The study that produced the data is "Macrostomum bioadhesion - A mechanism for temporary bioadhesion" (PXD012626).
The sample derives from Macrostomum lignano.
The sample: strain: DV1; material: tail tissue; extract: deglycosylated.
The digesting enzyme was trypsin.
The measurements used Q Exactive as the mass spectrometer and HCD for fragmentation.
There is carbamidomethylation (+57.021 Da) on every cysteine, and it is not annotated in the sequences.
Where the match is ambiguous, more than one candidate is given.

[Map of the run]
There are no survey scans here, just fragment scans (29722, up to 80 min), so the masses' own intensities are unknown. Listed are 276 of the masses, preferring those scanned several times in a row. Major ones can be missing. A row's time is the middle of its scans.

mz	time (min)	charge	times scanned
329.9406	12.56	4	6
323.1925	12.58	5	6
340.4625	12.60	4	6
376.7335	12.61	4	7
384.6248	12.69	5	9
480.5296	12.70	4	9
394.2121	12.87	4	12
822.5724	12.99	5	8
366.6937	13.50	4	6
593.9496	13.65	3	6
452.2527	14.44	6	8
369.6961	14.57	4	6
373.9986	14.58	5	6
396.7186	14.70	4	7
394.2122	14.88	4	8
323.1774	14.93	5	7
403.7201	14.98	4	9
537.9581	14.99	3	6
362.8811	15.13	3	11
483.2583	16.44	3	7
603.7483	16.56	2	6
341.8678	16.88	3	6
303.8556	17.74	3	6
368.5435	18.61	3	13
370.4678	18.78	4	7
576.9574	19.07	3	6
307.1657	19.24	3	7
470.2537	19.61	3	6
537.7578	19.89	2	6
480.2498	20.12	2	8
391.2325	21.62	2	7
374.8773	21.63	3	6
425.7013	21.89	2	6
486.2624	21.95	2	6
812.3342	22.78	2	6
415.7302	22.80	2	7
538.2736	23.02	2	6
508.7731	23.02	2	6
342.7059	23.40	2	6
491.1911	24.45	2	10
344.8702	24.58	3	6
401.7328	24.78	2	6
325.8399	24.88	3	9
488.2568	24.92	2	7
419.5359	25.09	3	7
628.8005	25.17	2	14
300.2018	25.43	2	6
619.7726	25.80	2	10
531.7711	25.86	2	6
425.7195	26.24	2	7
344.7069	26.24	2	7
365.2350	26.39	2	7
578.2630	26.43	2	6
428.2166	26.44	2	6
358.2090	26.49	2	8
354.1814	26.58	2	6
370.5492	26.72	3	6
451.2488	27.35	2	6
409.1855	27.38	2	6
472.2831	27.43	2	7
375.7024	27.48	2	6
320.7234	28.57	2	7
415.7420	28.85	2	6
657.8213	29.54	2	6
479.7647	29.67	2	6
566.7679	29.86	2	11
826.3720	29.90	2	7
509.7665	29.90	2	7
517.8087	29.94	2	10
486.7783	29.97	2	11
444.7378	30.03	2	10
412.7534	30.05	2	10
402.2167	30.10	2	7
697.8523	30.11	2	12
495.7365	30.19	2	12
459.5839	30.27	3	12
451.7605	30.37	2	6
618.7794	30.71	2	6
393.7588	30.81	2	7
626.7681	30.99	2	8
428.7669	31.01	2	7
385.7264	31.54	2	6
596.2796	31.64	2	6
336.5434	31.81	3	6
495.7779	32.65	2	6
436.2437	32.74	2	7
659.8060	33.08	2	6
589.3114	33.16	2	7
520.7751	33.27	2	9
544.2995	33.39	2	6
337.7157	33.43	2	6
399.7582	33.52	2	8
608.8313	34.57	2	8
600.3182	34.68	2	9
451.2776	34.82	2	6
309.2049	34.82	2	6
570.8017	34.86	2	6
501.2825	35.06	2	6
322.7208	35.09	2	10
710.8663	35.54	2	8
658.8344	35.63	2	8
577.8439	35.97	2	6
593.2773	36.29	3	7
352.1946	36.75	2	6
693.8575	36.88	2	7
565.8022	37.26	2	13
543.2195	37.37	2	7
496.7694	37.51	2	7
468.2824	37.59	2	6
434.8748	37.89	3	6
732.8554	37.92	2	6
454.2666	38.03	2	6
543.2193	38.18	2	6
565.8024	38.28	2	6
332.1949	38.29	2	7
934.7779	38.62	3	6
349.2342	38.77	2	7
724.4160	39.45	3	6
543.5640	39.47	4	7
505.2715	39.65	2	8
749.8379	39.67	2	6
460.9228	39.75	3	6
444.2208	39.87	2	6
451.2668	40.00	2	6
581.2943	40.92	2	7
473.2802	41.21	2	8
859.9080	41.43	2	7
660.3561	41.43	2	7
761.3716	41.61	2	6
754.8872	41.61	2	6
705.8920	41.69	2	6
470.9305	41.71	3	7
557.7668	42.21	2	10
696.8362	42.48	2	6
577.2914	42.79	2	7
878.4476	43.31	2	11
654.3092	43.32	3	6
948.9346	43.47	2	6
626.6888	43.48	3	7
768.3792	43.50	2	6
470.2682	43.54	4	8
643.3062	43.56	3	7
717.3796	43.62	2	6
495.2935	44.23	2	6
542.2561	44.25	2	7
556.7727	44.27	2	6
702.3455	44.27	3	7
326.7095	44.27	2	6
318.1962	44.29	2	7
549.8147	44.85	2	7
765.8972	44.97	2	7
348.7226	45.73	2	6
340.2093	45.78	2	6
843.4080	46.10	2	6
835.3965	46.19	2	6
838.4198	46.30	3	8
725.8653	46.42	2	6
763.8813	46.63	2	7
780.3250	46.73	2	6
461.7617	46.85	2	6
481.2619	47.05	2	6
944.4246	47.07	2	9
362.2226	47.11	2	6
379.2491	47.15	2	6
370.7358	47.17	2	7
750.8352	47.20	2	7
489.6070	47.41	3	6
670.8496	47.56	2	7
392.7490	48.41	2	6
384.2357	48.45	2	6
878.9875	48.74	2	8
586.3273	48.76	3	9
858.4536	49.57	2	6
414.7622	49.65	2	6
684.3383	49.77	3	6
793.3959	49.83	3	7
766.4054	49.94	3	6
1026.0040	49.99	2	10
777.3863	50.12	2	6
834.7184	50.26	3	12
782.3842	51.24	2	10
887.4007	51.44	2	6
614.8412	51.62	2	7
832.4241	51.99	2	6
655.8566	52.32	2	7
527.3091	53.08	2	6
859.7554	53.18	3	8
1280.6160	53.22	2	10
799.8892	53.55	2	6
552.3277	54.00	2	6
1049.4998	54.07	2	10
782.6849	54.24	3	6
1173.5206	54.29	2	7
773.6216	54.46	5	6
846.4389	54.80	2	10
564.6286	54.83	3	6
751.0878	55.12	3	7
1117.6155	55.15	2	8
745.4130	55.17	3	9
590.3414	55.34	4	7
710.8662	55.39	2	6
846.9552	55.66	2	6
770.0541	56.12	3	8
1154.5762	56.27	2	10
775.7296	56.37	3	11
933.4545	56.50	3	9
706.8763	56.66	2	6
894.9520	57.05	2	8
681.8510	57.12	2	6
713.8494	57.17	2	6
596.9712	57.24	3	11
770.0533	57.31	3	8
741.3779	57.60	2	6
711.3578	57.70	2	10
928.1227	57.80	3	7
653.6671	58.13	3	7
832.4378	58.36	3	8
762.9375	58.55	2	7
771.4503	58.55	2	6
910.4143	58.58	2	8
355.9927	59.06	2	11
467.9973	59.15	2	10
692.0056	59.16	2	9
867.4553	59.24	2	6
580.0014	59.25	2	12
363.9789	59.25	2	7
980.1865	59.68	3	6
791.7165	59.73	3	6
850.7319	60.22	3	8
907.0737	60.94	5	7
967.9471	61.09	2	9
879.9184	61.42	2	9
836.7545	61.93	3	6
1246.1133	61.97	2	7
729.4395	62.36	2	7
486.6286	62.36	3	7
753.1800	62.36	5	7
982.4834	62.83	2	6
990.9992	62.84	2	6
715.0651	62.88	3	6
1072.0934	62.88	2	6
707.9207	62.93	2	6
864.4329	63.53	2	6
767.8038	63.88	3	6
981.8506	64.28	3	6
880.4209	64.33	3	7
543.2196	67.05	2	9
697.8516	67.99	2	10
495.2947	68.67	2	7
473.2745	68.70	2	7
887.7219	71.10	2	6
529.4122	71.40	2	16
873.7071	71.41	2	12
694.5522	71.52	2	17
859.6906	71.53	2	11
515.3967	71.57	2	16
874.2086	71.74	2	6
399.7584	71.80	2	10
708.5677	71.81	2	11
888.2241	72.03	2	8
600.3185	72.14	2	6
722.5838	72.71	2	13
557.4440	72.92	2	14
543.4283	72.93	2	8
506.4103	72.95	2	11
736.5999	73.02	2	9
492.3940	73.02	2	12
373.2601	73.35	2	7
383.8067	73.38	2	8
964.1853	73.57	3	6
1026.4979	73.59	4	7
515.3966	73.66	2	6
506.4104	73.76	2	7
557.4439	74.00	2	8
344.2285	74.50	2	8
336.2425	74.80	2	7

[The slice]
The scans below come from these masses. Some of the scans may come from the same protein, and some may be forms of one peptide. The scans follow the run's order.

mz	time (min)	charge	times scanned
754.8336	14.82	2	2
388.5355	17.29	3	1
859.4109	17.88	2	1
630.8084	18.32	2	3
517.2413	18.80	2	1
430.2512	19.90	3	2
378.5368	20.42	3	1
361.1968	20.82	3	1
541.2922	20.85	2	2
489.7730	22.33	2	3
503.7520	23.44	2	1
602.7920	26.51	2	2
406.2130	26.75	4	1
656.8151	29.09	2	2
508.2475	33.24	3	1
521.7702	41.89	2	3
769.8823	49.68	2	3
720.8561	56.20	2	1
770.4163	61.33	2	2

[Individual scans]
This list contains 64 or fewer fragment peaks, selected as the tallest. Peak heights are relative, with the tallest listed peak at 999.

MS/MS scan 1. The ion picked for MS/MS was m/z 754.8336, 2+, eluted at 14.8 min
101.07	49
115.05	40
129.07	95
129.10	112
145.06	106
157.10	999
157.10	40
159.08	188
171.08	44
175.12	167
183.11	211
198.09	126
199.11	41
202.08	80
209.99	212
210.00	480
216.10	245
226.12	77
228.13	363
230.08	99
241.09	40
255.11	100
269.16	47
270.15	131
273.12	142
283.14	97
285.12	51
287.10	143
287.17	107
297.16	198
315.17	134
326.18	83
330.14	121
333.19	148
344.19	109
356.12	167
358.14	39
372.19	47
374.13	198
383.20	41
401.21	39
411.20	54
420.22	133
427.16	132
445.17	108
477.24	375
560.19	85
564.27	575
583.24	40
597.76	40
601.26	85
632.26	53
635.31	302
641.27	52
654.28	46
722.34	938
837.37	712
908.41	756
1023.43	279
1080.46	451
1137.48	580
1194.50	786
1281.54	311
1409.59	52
Proposed sequence: VGASGGGDADSASGSGTR - 99%
Explained peaks: [(101.07, "GA-CO internal"), (115.05, "GG internal"), (129.07, "GA internal"), (129.10, "a2"), (145.06, "SG internal"), (157.10, "b2"), (159.08, "AS internal"), (175.12, "y1"), (198.09, "GAS-H2O internal"), (202.08, "SGG internal"), (216.10, "GAS internal"), (228.13, "b3"), (230.08, "GGD internal"), (273.12, "GASG internal"), (287.10, "GGGD internal"), (287.17, "a4"), (297.16, "b4-H2O"), (315.17, "b4"), (333.19, "y3"), (344.19, "a5"), (372.19, "b5"), (411.20, "b6-H2O"), (420.22, "y4"), (477.24, "y5"), (564.27, "y6"), (583.24, "b8-H2O"), (597.76, "y14^2"), (601.26, "b8"), (632.26, "y15-H2O^2"), (635.31, "y7"), (641.27, "y15^2"), (654.28, "b9-H2O"), (722.34, "y8"), (837.37, "y9"), (908.41, "y10"), (1023.43, "y11"), (1080.46, "y12"), (1137.48, "y13"), (1194.50, "y14"), (1281.54, "y15"), (1409.59, "y17")]

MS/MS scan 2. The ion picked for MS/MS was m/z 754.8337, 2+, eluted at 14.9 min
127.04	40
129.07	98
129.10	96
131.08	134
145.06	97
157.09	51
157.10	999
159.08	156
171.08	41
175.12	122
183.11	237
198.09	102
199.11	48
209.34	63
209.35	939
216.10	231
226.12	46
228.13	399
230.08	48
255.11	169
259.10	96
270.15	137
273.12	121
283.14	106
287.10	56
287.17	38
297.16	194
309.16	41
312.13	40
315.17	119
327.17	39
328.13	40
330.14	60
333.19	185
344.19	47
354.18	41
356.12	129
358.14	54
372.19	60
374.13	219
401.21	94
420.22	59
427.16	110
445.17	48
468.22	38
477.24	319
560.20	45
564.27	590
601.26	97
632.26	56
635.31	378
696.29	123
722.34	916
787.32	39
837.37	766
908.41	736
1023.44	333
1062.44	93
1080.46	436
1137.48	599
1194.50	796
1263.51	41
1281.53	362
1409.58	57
Same precursor as scan 1 and at about the same time. Shared peaks include that scan's y9, y10, y11, y12, y13, y14, y15 and y17.
Proposed sequence: VGASGGGDADSASGSGTR - 99%
Explained peaks: [(129.07, "GA internal"), (129.10, "a2"), (131.08, "AS-CO internal"), (145.06, "SG internal"), (157.10, "b2"), (159.08, "AS internal"), (175.12, "y1"), (198.09, "GAS-H2O internal"), (216.10, "GAS internal"), (228.13, "b3"), (230.08, "GGD internal"), (259.10, "SGGG internal"), (273.12, "GASG internal"), (287.10, "GGGD internal"), (287.17, "a4"), (297.16, "b4-H2O"), (315.17, "b4"), (333.19, "y3"), (344.19, "a5"), (354.18, "b5-H2O"), (372.19, "b5"), (420.22, "y4"), (468.22, "b7-H2O"), (477.24, "y5"), (564.27, "y6"), (601.26, "b8"), (632.26, "y15-H2O^2"), (635.31, "y7"), (696.29, "y17-H2O^2"), (722.34, "y8"), (787.32, "b10"), (837.37, "y9"), (908.41, "y10"), (1023.44, "y11"), (1062.44, "y12-H2O"), (1080.46, "y12"), (1137.48, "y13"), (1194.50, "y14"), (1263.51, "y15-H2O"), (1281.53, "y15"), (1409.58, "y17")]

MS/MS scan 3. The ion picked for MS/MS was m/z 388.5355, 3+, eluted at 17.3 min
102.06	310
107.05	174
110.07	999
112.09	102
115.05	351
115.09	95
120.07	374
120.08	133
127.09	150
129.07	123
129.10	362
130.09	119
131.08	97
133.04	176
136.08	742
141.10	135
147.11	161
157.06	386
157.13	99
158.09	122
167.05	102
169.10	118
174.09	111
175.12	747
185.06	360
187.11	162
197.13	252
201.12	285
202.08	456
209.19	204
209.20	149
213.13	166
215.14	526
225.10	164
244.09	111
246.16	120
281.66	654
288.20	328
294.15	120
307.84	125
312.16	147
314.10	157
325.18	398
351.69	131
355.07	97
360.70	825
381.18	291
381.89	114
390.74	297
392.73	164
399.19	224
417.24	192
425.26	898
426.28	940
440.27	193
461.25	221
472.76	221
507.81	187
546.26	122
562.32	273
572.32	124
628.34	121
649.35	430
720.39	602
Proposed sequence: SNEIASHHIR - 99%
Explained peaks: [(102.06, "imm. E"), (110.07, "imm. H"), (112.09, "imm. R-NH3"), (158.09, "y1-NH3"), (174.09, "a2"), (175.12, "y1"), (185.06, "b2-NH3"), (202.08, "b2"), (213.13, "y3^2"), (225.10, "SH internal"), (244.09, "NE internal"), (281.66, "y4^2"), (288.20, "y2"), (314.10, "b3-NH3"), (325.18, "y5^2"), (351.69, "y6-H2O^2"), (360.70, "y6^2"), (417.24, "y7^2"), (425.26, "y3"), (472.76, "y8-H2O^2"), (562.32, "y4"), (649.35, "y5"), (720.39, "y6")]

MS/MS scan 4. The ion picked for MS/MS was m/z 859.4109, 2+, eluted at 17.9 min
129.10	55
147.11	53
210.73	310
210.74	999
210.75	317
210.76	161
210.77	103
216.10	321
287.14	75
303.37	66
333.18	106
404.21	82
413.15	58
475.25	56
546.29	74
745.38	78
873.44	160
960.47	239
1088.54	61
Proposed sequence: SQATGGQQSGAAQAAAGEK - 99%
Explained peaks: [(129.10, "y1-H2O"), (147.11, "y1"), (216.10, "b2"), (287.14, "b3"), (333.18, "y3"), (404.21, "y4"), (475.25, "y5"), (546.29, "y6"), (745.38, "y8"), (873.44, "y10"), (960.47, "y11"), (1088.54, "y12")]

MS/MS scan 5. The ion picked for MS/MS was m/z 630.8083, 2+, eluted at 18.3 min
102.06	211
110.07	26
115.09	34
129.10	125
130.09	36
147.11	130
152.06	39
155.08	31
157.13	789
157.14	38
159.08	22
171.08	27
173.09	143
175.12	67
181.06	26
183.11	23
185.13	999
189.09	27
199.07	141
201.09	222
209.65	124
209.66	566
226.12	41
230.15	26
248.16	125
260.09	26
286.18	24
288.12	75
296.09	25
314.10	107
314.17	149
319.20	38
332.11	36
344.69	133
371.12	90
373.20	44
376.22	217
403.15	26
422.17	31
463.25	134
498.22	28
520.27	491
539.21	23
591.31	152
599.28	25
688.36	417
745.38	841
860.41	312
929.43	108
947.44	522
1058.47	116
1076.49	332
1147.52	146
Proposed sequence: LAESDGPAGSGATK - 99%
Explained peaks: [(102.06, "imm. E"), (129.10, "y1-H2O"), (130.09, "y1-NH3"), (147.11, "y1"), (155.08, "GP internal"), (157.13, "a2"), (173.09, "AT internal"), (185.13, "b2"), (201.09, "AE internal"), (226.12, "GPA internal"), (230.15, "y2-H2O"), (248.16, "y2"), (260.09, "SDG internal"), (286.18, "a3"), (288.12, "AES internal"), (314.10, "ESD-H2O internal"), (314.17, "b3"), (319.20, "y3"), (332.11, "ESD internal"), (344.69, "y8^2"), (373.20, "y9^2"), (376.22, "y4"), (403.15, "AESD internal"), (463.25, "y5"), (498.22, "b5-H2O"), (520.27, "y6"), (591.31, "y7"), (688.36, "y8"), (745.38, "y9"), (860.41, "y10"), (929.43, "y11-H2O"), (947.44, "y11"), (1058.47, "y12-H2O"), (1076.49, "y12"), (1147.52, "y13")]

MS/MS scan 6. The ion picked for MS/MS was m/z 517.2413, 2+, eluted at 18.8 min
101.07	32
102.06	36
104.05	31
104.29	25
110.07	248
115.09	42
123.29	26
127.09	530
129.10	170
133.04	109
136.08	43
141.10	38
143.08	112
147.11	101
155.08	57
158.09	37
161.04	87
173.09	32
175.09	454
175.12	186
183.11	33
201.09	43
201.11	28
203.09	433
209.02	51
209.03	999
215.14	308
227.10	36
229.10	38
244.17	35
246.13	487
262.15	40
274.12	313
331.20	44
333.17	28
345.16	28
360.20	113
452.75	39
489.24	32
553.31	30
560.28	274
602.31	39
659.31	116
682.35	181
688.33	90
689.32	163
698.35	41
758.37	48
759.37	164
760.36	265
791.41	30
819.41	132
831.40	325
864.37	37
Proposed sequence: AMAAEAEANR - 99%
Explained peaks: [(102.06, "imm. E"), (104.05, "imm. M"), (115.09, "AA-CO internal"), (143.08, "AA internal"), (158.09, "y1-NH3"), (173.09, "AE-CO internal"), (175.09, "a2"), (175.12, "y1"), (201.09, "AE internal"), (203.09, "b2"), (246.13, "a3"), (274.12, "b3"), (345.16, "b4"), (360.20, "y3"), (489.24, "y4"), (560.28, "y5"), (689.32, "y6"), (760.36, "y7"), (831.40, "y8")]

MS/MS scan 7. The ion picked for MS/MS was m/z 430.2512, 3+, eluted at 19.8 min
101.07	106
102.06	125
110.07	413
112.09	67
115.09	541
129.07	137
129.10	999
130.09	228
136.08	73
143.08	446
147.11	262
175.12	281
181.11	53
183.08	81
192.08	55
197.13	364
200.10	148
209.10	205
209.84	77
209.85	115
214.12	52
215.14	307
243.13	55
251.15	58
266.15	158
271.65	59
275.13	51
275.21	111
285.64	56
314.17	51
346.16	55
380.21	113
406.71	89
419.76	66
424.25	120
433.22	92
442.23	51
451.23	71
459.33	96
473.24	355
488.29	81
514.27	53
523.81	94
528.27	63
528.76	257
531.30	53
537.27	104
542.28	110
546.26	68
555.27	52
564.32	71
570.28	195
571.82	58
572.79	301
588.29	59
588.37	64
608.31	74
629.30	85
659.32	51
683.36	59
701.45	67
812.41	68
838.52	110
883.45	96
Proposed sequence: EIAHHLEAIKK - 99%
Explained peaks: [(102.06, "a1"), (110.07, "imm. H"), (129.10, "y1-H2O"), (130.09, "y1-NH3"), (147.11, "y1"), (215.14, "a2"), (243.13, "b2"), (275.21, "y2"), (285.64, "b5-H2O^2"), (314.17, "b3"), (346.16, "AHH internal"), (406.71, "b7-H2O^2"), (419.76, "y7^2"), (424.25, "precursor-H2O^3"), (433.22, "b4-H2O"), (442.23, "b8-H2O^2"), (451.23, "b4"), (459.33, "y4"), (488.29, "y8^2"), (523.81, "y9^2"), (570.28, "b5-H2O"), (571.82, "b10^2"), (588.29, "b5"), (588.37, "y5"), (683.36, "b6-H2O"), (701.45, "y6"), (812.41, "b7-H2O"), (838.52, "y7"), (883.45, "b8-H2O")]

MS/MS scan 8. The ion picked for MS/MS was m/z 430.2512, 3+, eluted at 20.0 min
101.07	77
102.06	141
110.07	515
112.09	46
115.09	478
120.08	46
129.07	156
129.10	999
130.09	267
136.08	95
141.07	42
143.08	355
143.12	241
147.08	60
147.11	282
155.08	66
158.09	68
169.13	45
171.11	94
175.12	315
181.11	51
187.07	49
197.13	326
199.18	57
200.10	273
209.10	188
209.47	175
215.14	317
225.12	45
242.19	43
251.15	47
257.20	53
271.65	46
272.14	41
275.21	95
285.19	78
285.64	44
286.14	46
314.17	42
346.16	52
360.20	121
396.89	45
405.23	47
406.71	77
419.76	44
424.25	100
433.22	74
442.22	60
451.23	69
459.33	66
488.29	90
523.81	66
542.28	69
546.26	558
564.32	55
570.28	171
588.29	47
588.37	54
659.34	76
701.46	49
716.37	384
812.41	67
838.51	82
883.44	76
Same precursor as scan 7 and at about the same time. The peaks in common include scan 7's y2, y4, y5, y6, y7, y7^2, y8^2 and y9^2.
Proposed sequence: EIAHHLEAIKK - 99%
Explained peaks: [(102.06, "a1"), (110.07, "imm. H"), (129.10, "y1-H2O"), (130.09, "y1-NH3"), (147.11, "y1"), (215.14, "a2"), (225.12, "b2-H2O"), (257.20, "y2-H2O"), (275.21, "y2"), (285.64, "b5-H2O^2"), (314.17, "b3"), (346.16, "AHH internal"), (406.71, "b7-H2O^2"), (419.76, "y7^2"), (424.25, "precursor-H2O^3"), (433.22, "b4-H2O"), (442.22, "b8-H2O^2"), (451.23, "b4"), (459.33, "y4"), (488.29, "y8^2"), (523.81, "y9^2"), (570.28, "b5-H2O"), (588.29, "b5"), (588.37, "y5"), (701.46, "y6"), (812.41, "b7-H2O"), (838.51, "y7"), (883.44, "b8-H2O")]

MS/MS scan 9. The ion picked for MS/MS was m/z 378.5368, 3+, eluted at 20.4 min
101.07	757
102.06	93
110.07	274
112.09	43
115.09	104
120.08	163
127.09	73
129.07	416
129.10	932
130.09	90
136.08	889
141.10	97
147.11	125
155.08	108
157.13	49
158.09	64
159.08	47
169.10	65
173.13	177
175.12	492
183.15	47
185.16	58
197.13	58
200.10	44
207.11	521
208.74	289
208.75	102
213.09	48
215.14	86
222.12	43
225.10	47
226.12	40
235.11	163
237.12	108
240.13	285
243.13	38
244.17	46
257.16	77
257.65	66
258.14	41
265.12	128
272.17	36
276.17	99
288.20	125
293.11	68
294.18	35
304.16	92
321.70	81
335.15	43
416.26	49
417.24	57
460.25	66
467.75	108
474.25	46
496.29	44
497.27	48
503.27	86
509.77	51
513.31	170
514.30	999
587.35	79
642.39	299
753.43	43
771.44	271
Proposed sequence: GAAYEKPIER - 99%
Explained peaks: [(101.07, "a2"), (102.06, "imm. E"), (112.09, "imm. R-NH3"), (129.07, "b2"), (136.08, "imm. Y"), (158.09, "y1-NH3"), (175.12, "y1"), (200.10, "b3"), (207.11, "AY-CO internal"), (215.14, "IE-CO internal"), (235.11, "AY internal"), (240.13, "EK-H2O internal"), (243.13, "IE internal"), (257.65, "y4^2"), (258.14, "EK internal"), (265.12, "YE-CO internal"), (293.11, "YE internal"), (304.16, "y2"), (321.70, "y5^2"), (417.24, "y3"), (467.75, "y7^2"), (496.29, "y4-H2O"), (497.27, "y4-NH3"), (503.27, "y8^2"), (514.30, "y4"), (642.39, "y5"), (753.43, "y6-H2O"), (771.44, "y6")]

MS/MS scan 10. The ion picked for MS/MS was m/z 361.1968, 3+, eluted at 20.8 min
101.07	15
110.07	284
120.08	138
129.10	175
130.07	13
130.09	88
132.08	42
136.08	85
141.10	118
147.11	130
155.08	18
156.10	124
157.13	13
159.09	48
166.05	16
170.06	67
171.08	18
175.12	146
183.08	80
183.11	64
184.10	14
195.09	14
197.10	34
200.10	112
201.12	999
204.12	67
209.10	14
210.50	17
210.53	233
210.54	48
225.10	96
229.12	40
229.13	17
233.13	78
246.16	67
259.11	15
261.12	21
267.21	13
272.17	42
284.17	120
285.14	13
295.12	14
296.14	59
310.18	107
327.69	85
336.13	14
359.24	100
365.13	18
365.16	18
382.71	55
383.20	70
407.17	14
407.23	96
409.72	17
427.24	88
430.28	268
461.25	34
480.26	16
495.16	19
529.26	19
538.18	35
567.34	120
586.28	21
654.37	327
Proposed sequence: DIAQSHAIAR - 99%
Explained peaks: [(101.07, "imm. Q"), (110.07, "imm. H"), (175.12, "y1"), (197.10, "SH-CO internal"), (200.10, "AQ internal"), (201.12, "a2"), (209.10, "HA internal"), (225.10, "SH internal"), (229.12, "b2"), (229.13, "y2-NH3"), (246.16, "y2"), (284.17, "y5^2"), (296.14, "SHA internal"), (327.69, "y6^2"), (359.24, "y3"), (382.71, "y7-H2O^2"), (383.20, "y7-NH3^2"), (427.24, "y8^2"), (430.28, "y4"), (567.34, "y5"), (654.37, "y6")]

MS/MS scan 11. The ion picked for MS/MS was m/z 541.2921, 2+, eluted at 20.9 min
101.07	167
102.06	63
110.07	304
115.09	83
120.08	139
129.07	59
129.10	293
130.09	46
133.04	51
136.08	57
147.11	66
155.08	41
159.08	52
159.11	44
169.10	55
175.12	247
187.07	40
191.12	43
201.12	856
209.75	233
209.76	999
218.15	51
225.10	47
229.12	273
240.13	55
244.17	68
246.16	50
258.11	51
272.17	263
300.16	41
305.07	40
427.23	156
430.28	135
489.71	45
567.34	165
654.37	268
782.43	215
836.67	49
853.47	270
Same neutral mass as scan 10, in a different charge state and at about the same time. The peaks in common include scan 10's b2, y1, y2, y4, y5, y6 and y8^2.
Proposed sequence: DIAQSHAIAR - 99%
Explained peaks: [(101.07, "imm. Q"), (110.07, "imm. H"), (175.12, "y1"), (201.12, "a2"), (225.10, "SH internal"), (229.12, "b2"), (246.16, "y2"), (300.16, "b3"), (427.23, "y8^2"), (430.28, "y4"), (567.34, "y5"), (654.37, "y6"), (782.43, "y7"), (853.47, "y8")]

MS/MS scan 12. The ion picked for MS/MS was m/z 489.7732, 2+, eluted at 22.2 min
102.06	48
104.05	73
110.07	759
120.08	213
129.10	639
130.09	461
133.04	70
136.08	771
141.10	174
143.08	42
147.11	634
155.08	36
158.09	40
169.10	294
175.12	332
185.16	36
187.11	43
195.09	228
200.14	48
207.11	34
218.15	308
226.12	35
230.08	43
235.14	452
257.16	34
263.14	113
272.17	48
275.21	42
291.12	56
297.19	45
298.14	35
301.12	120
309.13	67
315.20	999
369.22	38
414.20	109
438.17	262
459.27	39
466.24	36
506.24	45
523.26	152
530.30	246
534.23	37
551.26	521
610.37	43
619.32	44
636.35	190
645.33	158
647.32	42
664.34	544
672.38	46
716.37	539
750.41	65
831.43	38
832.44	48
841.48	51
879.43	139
Proposed sequence: HGNELIPAK - 99%
Explained peaks: [(102.06, "imm. E"), (110.07, "imm. H"), (129.10, "y1-H2O"), (130.09, "y1-NH3"), (141.10, "PA-CO internal"), (147.11, "y1"), (169.10, "PA internal"), (195.09, "b2"), (200.14, "y2-H2O"), (218.15, "y2"), (291.12, "b3-H2O"), (297.19, "y3-H2O"), (301.12, "GNE internal"), (309.13, "b3"), (315.20, "y3"), (414.20, "GNEL internal"), (438.17, "b4"), (523.26, "a5"), (534.23, "b5-NH3"), (551.26, "b5"), (636.35, "a6"), (647.32, "b6-NH3"), (664.34, "b6"), (832.44, "b8"), (841.48, "y8")]

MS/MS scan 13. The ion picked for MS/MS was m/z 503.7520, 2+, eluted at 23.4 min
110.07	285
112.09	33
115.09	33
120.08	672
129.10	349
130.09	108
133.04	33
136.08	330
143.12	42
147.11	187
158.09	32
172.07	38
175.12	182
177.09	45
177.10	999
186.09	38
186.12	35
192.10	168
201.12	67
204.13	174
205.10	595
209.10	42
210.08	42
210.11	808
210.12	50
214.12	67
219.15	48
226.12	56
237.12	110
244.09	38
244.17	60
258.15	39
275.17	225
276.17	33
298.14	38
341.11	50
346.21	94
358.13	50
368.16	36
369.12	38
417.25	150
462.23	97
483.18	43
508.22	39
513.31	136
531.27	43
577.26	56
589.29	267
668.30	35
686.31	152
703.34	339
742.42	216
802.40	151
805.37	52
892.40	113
Proposed sequence: GFVNGDAAAGK - 99%
Explained peaks: [(120.08, "imm. F"), (129.10, "y1-H2O"), (130.09, "y1-NH3"), (147.11, "y1"), (172.07, "NG internal"), (177.10, "a2"), (186.12, "y2-H2O"), (204.13, "y2"), (205.10, "b2"), (214.12, "VN internal"), (244.09, "GDA internal"), (258.15, "y3-NH3"), (275.17, "y3"), (276.17, "a3"), (346.21, "y4"), (358.13, "NGDA internal"), (417.25, "y5"), (589.29, "y7"), (686.31, "y8-NH3"), (703.34, "y8"), (802.40, "y9")]

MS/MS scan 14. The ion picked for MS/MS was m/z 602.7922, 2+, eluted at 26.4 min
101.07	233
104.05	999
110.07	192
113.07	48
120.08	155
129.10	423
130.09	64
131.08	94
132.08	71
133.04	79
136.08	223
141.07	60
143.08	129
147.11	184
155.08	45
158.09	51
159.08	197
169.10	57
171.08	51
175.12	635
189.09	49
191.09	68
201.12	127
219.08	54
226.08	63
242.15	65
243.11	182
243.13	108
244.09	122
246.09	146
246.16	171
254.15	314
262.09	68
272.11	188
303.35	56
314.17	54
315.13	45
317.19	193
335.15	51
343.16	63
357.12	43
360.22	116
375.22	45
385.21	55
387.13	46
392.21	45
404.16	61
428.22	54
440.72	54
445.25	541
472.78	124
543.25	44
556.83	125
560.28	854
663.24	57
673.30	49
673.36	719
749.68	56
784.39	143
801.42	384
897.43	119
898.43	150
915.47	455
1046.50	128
Proposed sequence: ASMNQLDQAAR - 99%
Explained peaks: [(101.07, "imm. Q"), (104.05, "imm. M"), (131.08, "a2"), (141.07, "b2-H2O"), (143.08, "AA internal"), (158.09, "y1-NH3"), (159.08, "b2"), (175.12, "y1"), (191.09, "SM-CO internal"), (219.08, "SM internal"), (242.15, "QL internal"), (243.11, "NQ internal"), (244.09, "DQ internal"), (246.09, "MN internal"), (246.16, "y2"), (272.11, "b3-H2O"), (315.13, "DQA internal"), (317.19, "y3"), (387.13, "b4-NH3"), (392.21, "y7-H2O^2"), (404.16, "b4"), (428.22, "y4-NH3"), (445.25, "y4"), (543.25, "y5-NH3"), (560.28, "y5"), (673.36, "y6"), (784.39, "y7-NH3"), (801.42, "y7"), (898.43, "y8-NH3"), (915.47, "y8"), (1046.50, "y9")]

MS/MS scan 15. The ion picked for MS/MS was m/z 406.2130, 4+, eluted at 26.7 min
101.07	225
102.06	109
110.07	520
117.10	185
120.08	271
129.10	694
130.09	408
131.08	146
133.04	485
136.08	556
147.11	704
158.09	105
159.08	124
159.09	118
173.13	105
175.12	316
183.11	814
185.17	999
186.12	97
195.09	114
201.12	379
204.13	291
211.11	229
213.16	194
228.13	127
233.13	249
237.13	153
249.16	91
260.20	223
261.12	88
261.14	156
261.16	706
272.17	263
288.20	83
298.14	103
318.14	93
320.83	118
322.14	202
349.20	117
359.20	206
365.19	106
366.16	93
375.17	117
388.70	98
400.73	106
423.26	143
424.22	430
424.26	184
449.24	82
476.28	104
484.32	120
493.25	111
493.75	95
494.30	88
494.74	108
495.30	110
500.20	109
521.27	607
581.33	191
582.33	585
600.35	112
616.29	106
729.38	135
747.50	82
Proposed sequence: LVQGHGHVCLPYGGK - 99%
Explained peaks: [(101.07, "imm. Q"), (110.07, "imm. H"), (129.10, "y1-H2O"), (130.09, "y1-NH3"), (131.08, "y3^2"), (133.04, "imm. C(cam)"), (136.08, "imm. Y"), (147.11, "y1"), (185.17, "a2"), (186.12, "y2-H2O"), (204.13, "y2"), (213.16, "b2"), (261.14, "y5^2"), (261.16, "y3"), (318.14, "PYG internal"), (365.19, "b7^2"), (375.17, "PYGG internal"), (424.22, "y4"), (494.74, "b9^2"), (521.27, "y5"), (729.38, "b7")]

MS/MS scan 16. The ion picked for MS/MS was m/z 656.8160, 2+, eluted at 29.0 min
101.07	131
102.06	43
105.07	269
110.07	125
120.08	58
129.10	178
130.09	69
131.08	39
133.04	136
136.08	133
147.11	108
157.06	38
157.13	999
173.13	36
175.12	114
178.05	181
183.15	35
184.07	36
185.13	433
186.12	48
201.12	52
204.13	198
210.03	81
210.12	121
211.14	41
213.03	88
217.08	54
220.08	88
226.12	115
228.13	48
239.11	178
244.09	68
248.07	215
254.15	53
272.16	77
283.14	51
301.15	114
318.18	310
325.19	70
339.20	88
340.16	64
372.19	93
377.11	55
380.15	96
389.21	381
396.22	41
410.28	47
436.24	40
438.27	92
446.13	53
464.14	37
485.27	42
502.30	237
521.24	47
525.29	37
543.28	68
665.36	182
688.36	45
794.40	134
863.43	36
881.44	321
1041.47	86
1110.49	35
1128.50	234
Proposed sequence: ALSCSEYLANGK - 99%
Explained peaks: [(102.06, "imm. E"), (129.10, "y1-H2O"), (130.09, "y1-NH3"), (133.04, "imm. C(cam)"), (136.08, "imm. Y"), (147.11, "y1"), (157.13, "a2"), (173.13, "LS-CO internal"), (185.13, "b2"), (186.12, "y2-H2O"), (201.12, "LS internal"), (204.13, "y2"), (217.08, "SE internal"), (220.08, "SC-CO internal"), (248.07, "SC internal"), (254.15, "b3-H2O"), (272.16, "b3"), (301.15, "y3-NH3"), (318.18, "y3"), (372.19, "y4-NH3"), (377.11, "CSE internal"), (380.15, "SEY internal"), (389.21, "y4"), (464.14, "SCSE internal"), (485.27, "y5-NH3"), (502.30, "y5"), (521.24, "y9^2"), (665.36, "y6"), (794.40, "y7"), (863.43, "y8-H2O"), (881.44, "y8"), (1041.47, "y9"), (1110.49, "y10-H2O"), (1128.50, "y10")]

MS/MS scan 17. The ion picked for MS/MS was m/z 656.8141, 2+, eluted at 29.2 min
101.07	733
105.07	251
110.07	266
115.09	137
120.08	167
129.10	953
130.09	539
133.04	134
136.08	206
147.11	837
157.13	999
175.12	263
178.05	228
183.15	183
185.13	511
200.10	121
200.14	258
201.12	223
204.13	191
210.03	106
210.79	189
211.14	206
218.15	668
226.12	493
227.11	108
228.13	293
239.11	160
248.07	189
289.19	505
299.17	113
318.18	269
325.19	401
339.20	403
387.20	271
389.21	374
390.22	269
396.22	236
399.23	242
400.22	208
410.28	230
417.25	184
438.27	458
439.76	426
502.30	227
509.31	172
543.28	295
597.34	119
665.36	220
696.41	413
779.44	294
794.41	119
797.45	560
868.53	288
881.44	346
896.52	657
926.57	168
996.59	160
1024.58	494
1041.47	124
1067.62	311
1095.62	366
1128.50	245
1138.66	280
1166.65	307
The same precursor as scan 16 and at about the same time. Shared peaks include scan 16's y3, y4, y5, y6, y7, y8, y9 and y10.
Proposed sequence: ALSCSEYLANGK - 99%
Explained peaks: [(129.10, "y1-H2O"), (130.09, "y1-NH3"), (133.04, "imm. C(cam)"), (136.08, "imm. Y"), (147.11, "y1"), (157.13, "a2"), (185.13, "b2"), (204.13, "y2"), (299.17, "LAN internal"), (318.18, "y3"), (389.21, "y4"), (502.30, "y5"), (665.36, "y6"), (794.41, "y7"), (881.44, "y8"), (1041.47, "y9"), (1128.50, "y10")]

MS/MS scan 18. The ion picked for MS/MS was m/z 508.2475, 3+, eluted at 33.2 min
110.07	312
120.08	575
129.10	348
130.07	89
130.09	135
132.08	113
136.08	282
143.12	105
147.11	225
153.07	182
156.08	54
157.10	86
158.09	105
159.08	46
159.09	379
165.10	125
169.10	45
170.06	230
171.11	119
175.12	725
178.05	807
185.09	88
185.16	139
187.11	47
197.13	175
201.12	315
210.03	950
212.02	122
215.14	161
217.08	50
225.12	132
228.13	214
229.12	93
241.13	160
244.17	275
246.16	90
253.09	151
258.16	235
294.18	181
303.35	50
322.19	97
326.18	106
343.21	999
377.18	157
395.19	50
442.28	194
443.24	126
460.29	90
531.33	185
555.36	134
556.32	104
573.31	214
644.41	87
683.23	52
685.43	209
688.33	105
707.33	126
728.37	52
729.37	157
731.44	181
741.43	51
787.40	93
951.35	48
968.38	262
Proposed sequence: WVDHDEADLVPAR - 99%
Explained peaks: [(110.07, "imm. H"), (158.09, "y1-NH3"), (159.09, "imm. W"), (175.12, "y1"), (246.16, "y2"), (258.16, "a2"), (326.18, "y3-NH3"), (343.21, "y3"), (442.28, "y4"), (555.36, "y5"), (741.43, "y7"), (968.38, "b8")]

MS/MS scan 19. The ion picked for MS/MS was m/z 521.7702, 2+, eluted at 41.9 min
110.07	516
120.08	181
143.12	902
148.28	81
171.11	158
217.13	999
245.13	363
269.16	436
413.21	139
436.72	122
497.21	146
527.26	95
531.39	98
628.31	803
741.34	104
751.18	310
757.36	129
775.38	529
Proposed sequence: GLPFTNSGHL - 99%
Explained peaks: [(110.07, "imm. H"), (120.08, "imm. F"), (143.12, "a2"), (171.11, "b2"), (217.13, "PF-CO internal"), (245.13, "PF internal"), (269.16, "y2"), (413.21, "y4"), (436.72, "y8^2"), (527.26, "y5"), (628.31, "y6"), (775.38, "y7")]

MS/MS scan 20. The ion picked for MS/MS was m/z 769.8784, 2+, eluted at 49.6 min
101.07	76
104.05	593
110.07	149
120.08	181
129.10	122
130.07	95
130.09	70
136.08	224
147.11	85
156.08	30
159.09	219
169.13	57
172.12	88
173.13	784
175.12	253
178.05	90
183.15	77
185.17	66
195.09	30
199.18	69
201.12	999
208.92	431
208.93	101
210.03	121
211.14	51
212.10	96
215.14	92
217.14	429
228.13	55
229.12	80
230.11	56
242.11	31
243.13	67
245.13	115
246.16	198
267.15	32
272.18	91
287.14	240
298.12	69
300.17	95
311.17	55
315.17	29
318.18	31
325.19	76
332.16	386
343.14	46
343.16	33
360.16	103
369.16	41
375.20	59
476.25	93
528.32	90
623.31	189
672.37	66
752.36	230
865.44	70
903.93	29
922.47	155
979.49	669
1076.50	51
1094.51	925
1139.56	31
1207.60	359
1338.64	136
Proposed sequence: SLMIDGGLEFTEAR - 99%
Explained peaks: [(104.05, "imm. M"), (120.08, "imm. F"), (173.13, "a2"), (175.12, "y1"), (201.12, "b2"), (215.14, "LE-CO internal"), (217.14, "LM-CO internal"), (228.13, "GGL internal"), (229.12, "ID internal"), (243.13, "LE internal"), (245.13, "LM internal"), (246.16, "y2"), (332.16, "b3"), (343.16, "IDGG internal"), (360.16, "MID internal"), (375.20, "y3"), (476.25, "y4"), (623.31, "y5"), (752.36, "y6"), (865.44, "y7"), (922.47, "y8"), (979.49, "y9"), (1076.50, "y10-H2O"), (1094.51, "y10"), (1207.60, "y11"), (1338.64, "y12")]

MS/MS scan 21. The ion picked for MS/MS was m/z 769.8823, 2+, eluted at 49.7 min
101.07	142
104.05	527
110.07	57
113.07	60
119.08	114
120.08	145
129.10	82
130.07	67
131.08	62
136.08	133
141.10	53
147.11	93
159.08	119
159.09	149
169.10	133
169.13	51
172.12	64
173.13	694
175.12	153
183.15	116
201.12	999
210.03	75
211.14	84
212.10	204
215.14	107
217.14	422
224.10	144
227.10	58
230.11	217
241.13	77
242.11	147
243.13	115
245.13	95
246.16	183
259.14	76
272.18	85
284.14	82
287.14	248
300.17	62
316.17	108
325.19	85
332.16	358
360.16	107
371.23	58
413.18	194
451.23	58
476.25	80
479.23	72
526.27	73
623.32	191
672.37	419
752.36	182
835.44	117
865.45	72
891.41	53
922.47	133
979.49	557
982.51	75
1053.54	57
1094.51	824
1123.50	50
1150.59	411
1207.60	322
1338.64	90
Same precursor as scan 20 and at about the same time. Recurring here: that scan's y5, y6, y7, y8, y9, y10, y11 and y12.
Proposed sequence: SLMIDGGLEFTEAR - 99%
Explained peaks: [(104.05, "imm. M"), (120.08, "imm. F"), (173.13, "a2"), (175.12, "y1"), (201.12, "b2"), (215.14, "LE-CO internal"), (217.14, "LM-CO internal"), (243.13, "LE internal"), (245.13, "LM internal"), (246.16, "y2"), (332.16, "b3"), (360.16, "MID internal"), (476.25, "y4"), (623.32, "y5"), (752.36, "y6"), (865.45, "y7"), (922.47, "y8"), (979.49, "y9"), (1094.51, "y10"), (1207.60, "y11"), (1338.64, "y12")]

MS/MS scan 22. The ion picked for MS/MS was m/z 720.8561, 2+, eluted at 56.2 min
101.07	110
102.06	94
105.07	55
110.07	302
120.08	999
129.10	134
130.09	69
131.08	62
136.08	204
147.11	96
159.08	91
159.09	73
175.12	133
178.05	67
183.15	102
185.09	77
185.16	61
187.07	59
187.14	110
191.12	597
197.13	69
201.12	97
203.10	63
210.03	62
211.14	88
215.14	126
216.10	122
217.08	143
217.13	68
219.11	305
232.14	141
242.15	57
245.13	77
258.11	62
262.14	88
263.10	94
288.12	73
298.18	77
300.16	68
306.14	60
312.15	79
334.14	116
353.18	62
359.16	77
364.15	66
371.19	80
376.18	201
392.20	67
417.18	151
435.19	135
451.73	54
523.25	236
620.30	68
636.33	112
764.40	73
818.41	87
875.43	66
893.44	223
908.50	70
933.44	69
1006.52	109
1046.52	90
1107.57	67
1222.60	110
Proposed sequence: AFDTIEQLFNDK - 99%
Explained peaks: [(101.07, "imm. Q"), (102.06, "imm. E"), (120.08, "imm. F"), (129.10, "y1-H2O"), (130.09, "y1-NH3"), (147.11, "y1"), (187.14, "TI-CO internal"), (191.12, "a2"), (197.13, "TI-H2O internal"), (215.14, "TI internal"), (217.08, "DT internal"), (219.11, "b2"), (242.15, "QL internal"), (258.11, "EQ internal"), (262.14, "y2"), (263.10, "FD internal"), (306.14, "a3"), (334.14, "b3"), (353.18, "IEQ-H2O internal"), (359.16, "y3-NH3"), (364.15, "FDT internal"), (371.19, "IEQ internal"), (376.18, "y3"), (417.18, "b4-H2O"), (435.19, "b4"), (523.25, "y4"), (636.33, "y5"), (764.40, "y6"), (875.43, "y7-H2O"), (893.44, "y7"), (1006.52, "y8"), (1107.57, "y9"), (1222.60, "y10")]

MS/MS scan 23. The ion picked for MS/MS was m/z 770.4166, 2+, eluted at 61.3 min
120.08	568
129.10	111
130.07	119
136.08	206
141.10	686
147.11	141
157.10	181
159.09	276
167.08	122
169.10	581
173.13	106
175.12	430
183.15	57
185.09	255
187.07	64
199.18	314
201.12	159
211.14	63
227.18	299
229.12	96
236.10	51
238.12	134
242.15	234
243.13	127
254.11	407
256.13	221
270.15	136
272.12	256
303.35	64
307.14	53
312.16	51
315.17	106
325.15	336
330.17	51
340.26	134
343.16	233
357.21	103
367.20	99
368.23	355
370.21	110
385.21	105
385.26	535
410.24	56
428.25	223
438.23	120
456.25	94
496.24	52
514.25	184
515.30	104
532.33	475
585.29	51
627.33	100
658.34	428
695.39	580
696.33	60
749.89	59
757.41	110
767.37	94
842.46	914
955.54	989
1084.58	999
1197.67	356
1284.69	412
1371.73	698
Proposed sequence: APSSLELFYFPIR - 99%
Explained peaks: [(120.08, "imm. F"), (136.08, "imm. Y"), (141.10, "a2"), (157.10, "PS-CO internal"), (167.08, "PS-H2O internal"), (169.10, "b2"), (173.13, "SL-CO internal"), (175.12, "y1"), (183.15, "PI-CO internal"), (185.09, "PS internal"), (201.12, "SL internal"), (211.14, "PI internal"), (238.12, "b3-H2O"), (243.13, "LE internal"), (254.11, "PSS-H2O internal"), (256.13, "b3"), (272.12, "PSS internal"), (312.16, "SLE-H2O internal"), (315.17, "a4"), (325.15, "b4-H2O"), (330.17, "SLE internal"), (343.16, "b4"), (368.23, "y3-NH3"), (385.21, "PSSL internal"), (385.26, "y3"), (428.25, "a5"), (438.23, "b5-H2O"), (456.25, "b5"), (514.25, "PSSLE internal"), (515.30, "y4-NH3"), (532.33, "y4"), (585.29, "b6"), (627.33, "PSSLEL internal"), (695.39, "y5"), (842.46, "y6"), (955.54, "y7"), (1084.58, "y8"), (1197.67, "y9"), (1284.69, "y10"), (1371.73, "y11")]

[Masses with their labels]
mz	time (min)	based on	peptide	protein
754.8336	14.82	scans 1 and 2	VGASGGGDADSASGSGTR	Chromo domain-containing protein (A0A267GPB3)
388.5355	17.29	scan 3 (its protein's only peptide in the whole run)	SNEIASHHIR	E2 ubiquitin-conjugating enzyme (A0A267DXQ9) (rests on one peptide)
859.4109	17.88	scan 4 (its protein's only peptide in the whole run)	SQATGGQQSGAAQAAAGEK	Polyadenylate-binding protein (A0A1I8I3V7) (rests on one peptide)
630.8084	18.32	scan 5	LAESDGPAGSGATK	Chromo domain-containing protein (A0A267GPB3)
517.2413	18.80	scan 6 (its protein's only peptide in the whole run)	AMAAEAEANR	PHB domain-containing protein (A0A1I8GXP5) (rests on one peptide)
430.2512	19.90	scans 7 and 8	EIAHHLEAIKK	ATP synthase F1 subunit epsilon (A0A267H432)
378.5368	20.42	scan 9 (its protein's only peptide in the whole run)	GAAYEKPIER	3-oxoacid CoA-transferase (A0A1I8JS34) (rests on one peptide)
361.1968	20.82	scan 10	DIAQSHAIAR	Glutathione transferase (A0A267E5Q1)
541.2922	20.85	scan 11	DIAQSHAIAR	Glutathione transferase (A0A267E5Q1)
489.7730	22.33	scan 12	HGNELIPAK	DUF3421 domain-containing protein (A0A267E679)
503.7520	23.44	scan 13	GFVNGDAAAGK	DUF3421 domain-containing protein (A0A267E679)
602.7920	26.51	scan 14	ASMNQLDQAAR	ATP synthase F1 subunit epsilon (A0A267H432)
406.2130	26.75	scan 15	LVQGHGHVCLPYGGK	DUF3421 domain-containing protein (A0A267E679)
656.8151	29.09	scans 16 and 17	ALSCSEYLANGK	Glutathione transferase (A0A267E5Q1)
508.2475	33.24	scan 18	WVDHDEADLVPAR	Chromo domain-containing protein (A0A267GPB3)
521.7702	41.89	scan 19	GLPFTNSGHL	Glutathione transferase (A0A267E5Q1)
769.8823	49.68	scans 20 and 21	SLMIDGGLEFTEAR	Glutathione transferase (A0A267E5Q1)
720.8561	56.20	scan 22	AFDTIEQLFNDK	Glutathione transferase (A0A267E5Q1)
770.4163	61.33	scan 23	APSSLELFYFPIR	Glutathione transferase (A0A267E5Q1)

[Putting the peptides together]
- Scans 1, 2, 5 and 18: 3 peptides of Chromo domain-containing protein (BOX15_Mlig008021g2, A0A267GPB3). These scans cover residues 108-125, 141-154 and 183-195 of its 224 residues.
- Scans 7, 8 and 14: 2 peptides of ATP synthase F1 subunit epsilon (BOX15_Mlig026008g2, A0A267H432). These scans cover residues 115-125 and 128-138 of its 145 residues.
- Scans 10, 11, 16, 17, 19, 20, 21, 22 and 23: 6 peptides of Glutathione transferase (BOX15_Mlig002604g2, A0A267E5Q1). These scans cover residues 4-16, 24-37, 66-75, 117-128, 139-150 and 201-210 of its 210 residues.
- Scans 12, 13 and 15: 3 peptides of DUF3421 domain-containing protein (BOX15_Mlig034094g2, A0A267E679). These scans cover residues 104-127 and 180-190 of its 218 residues.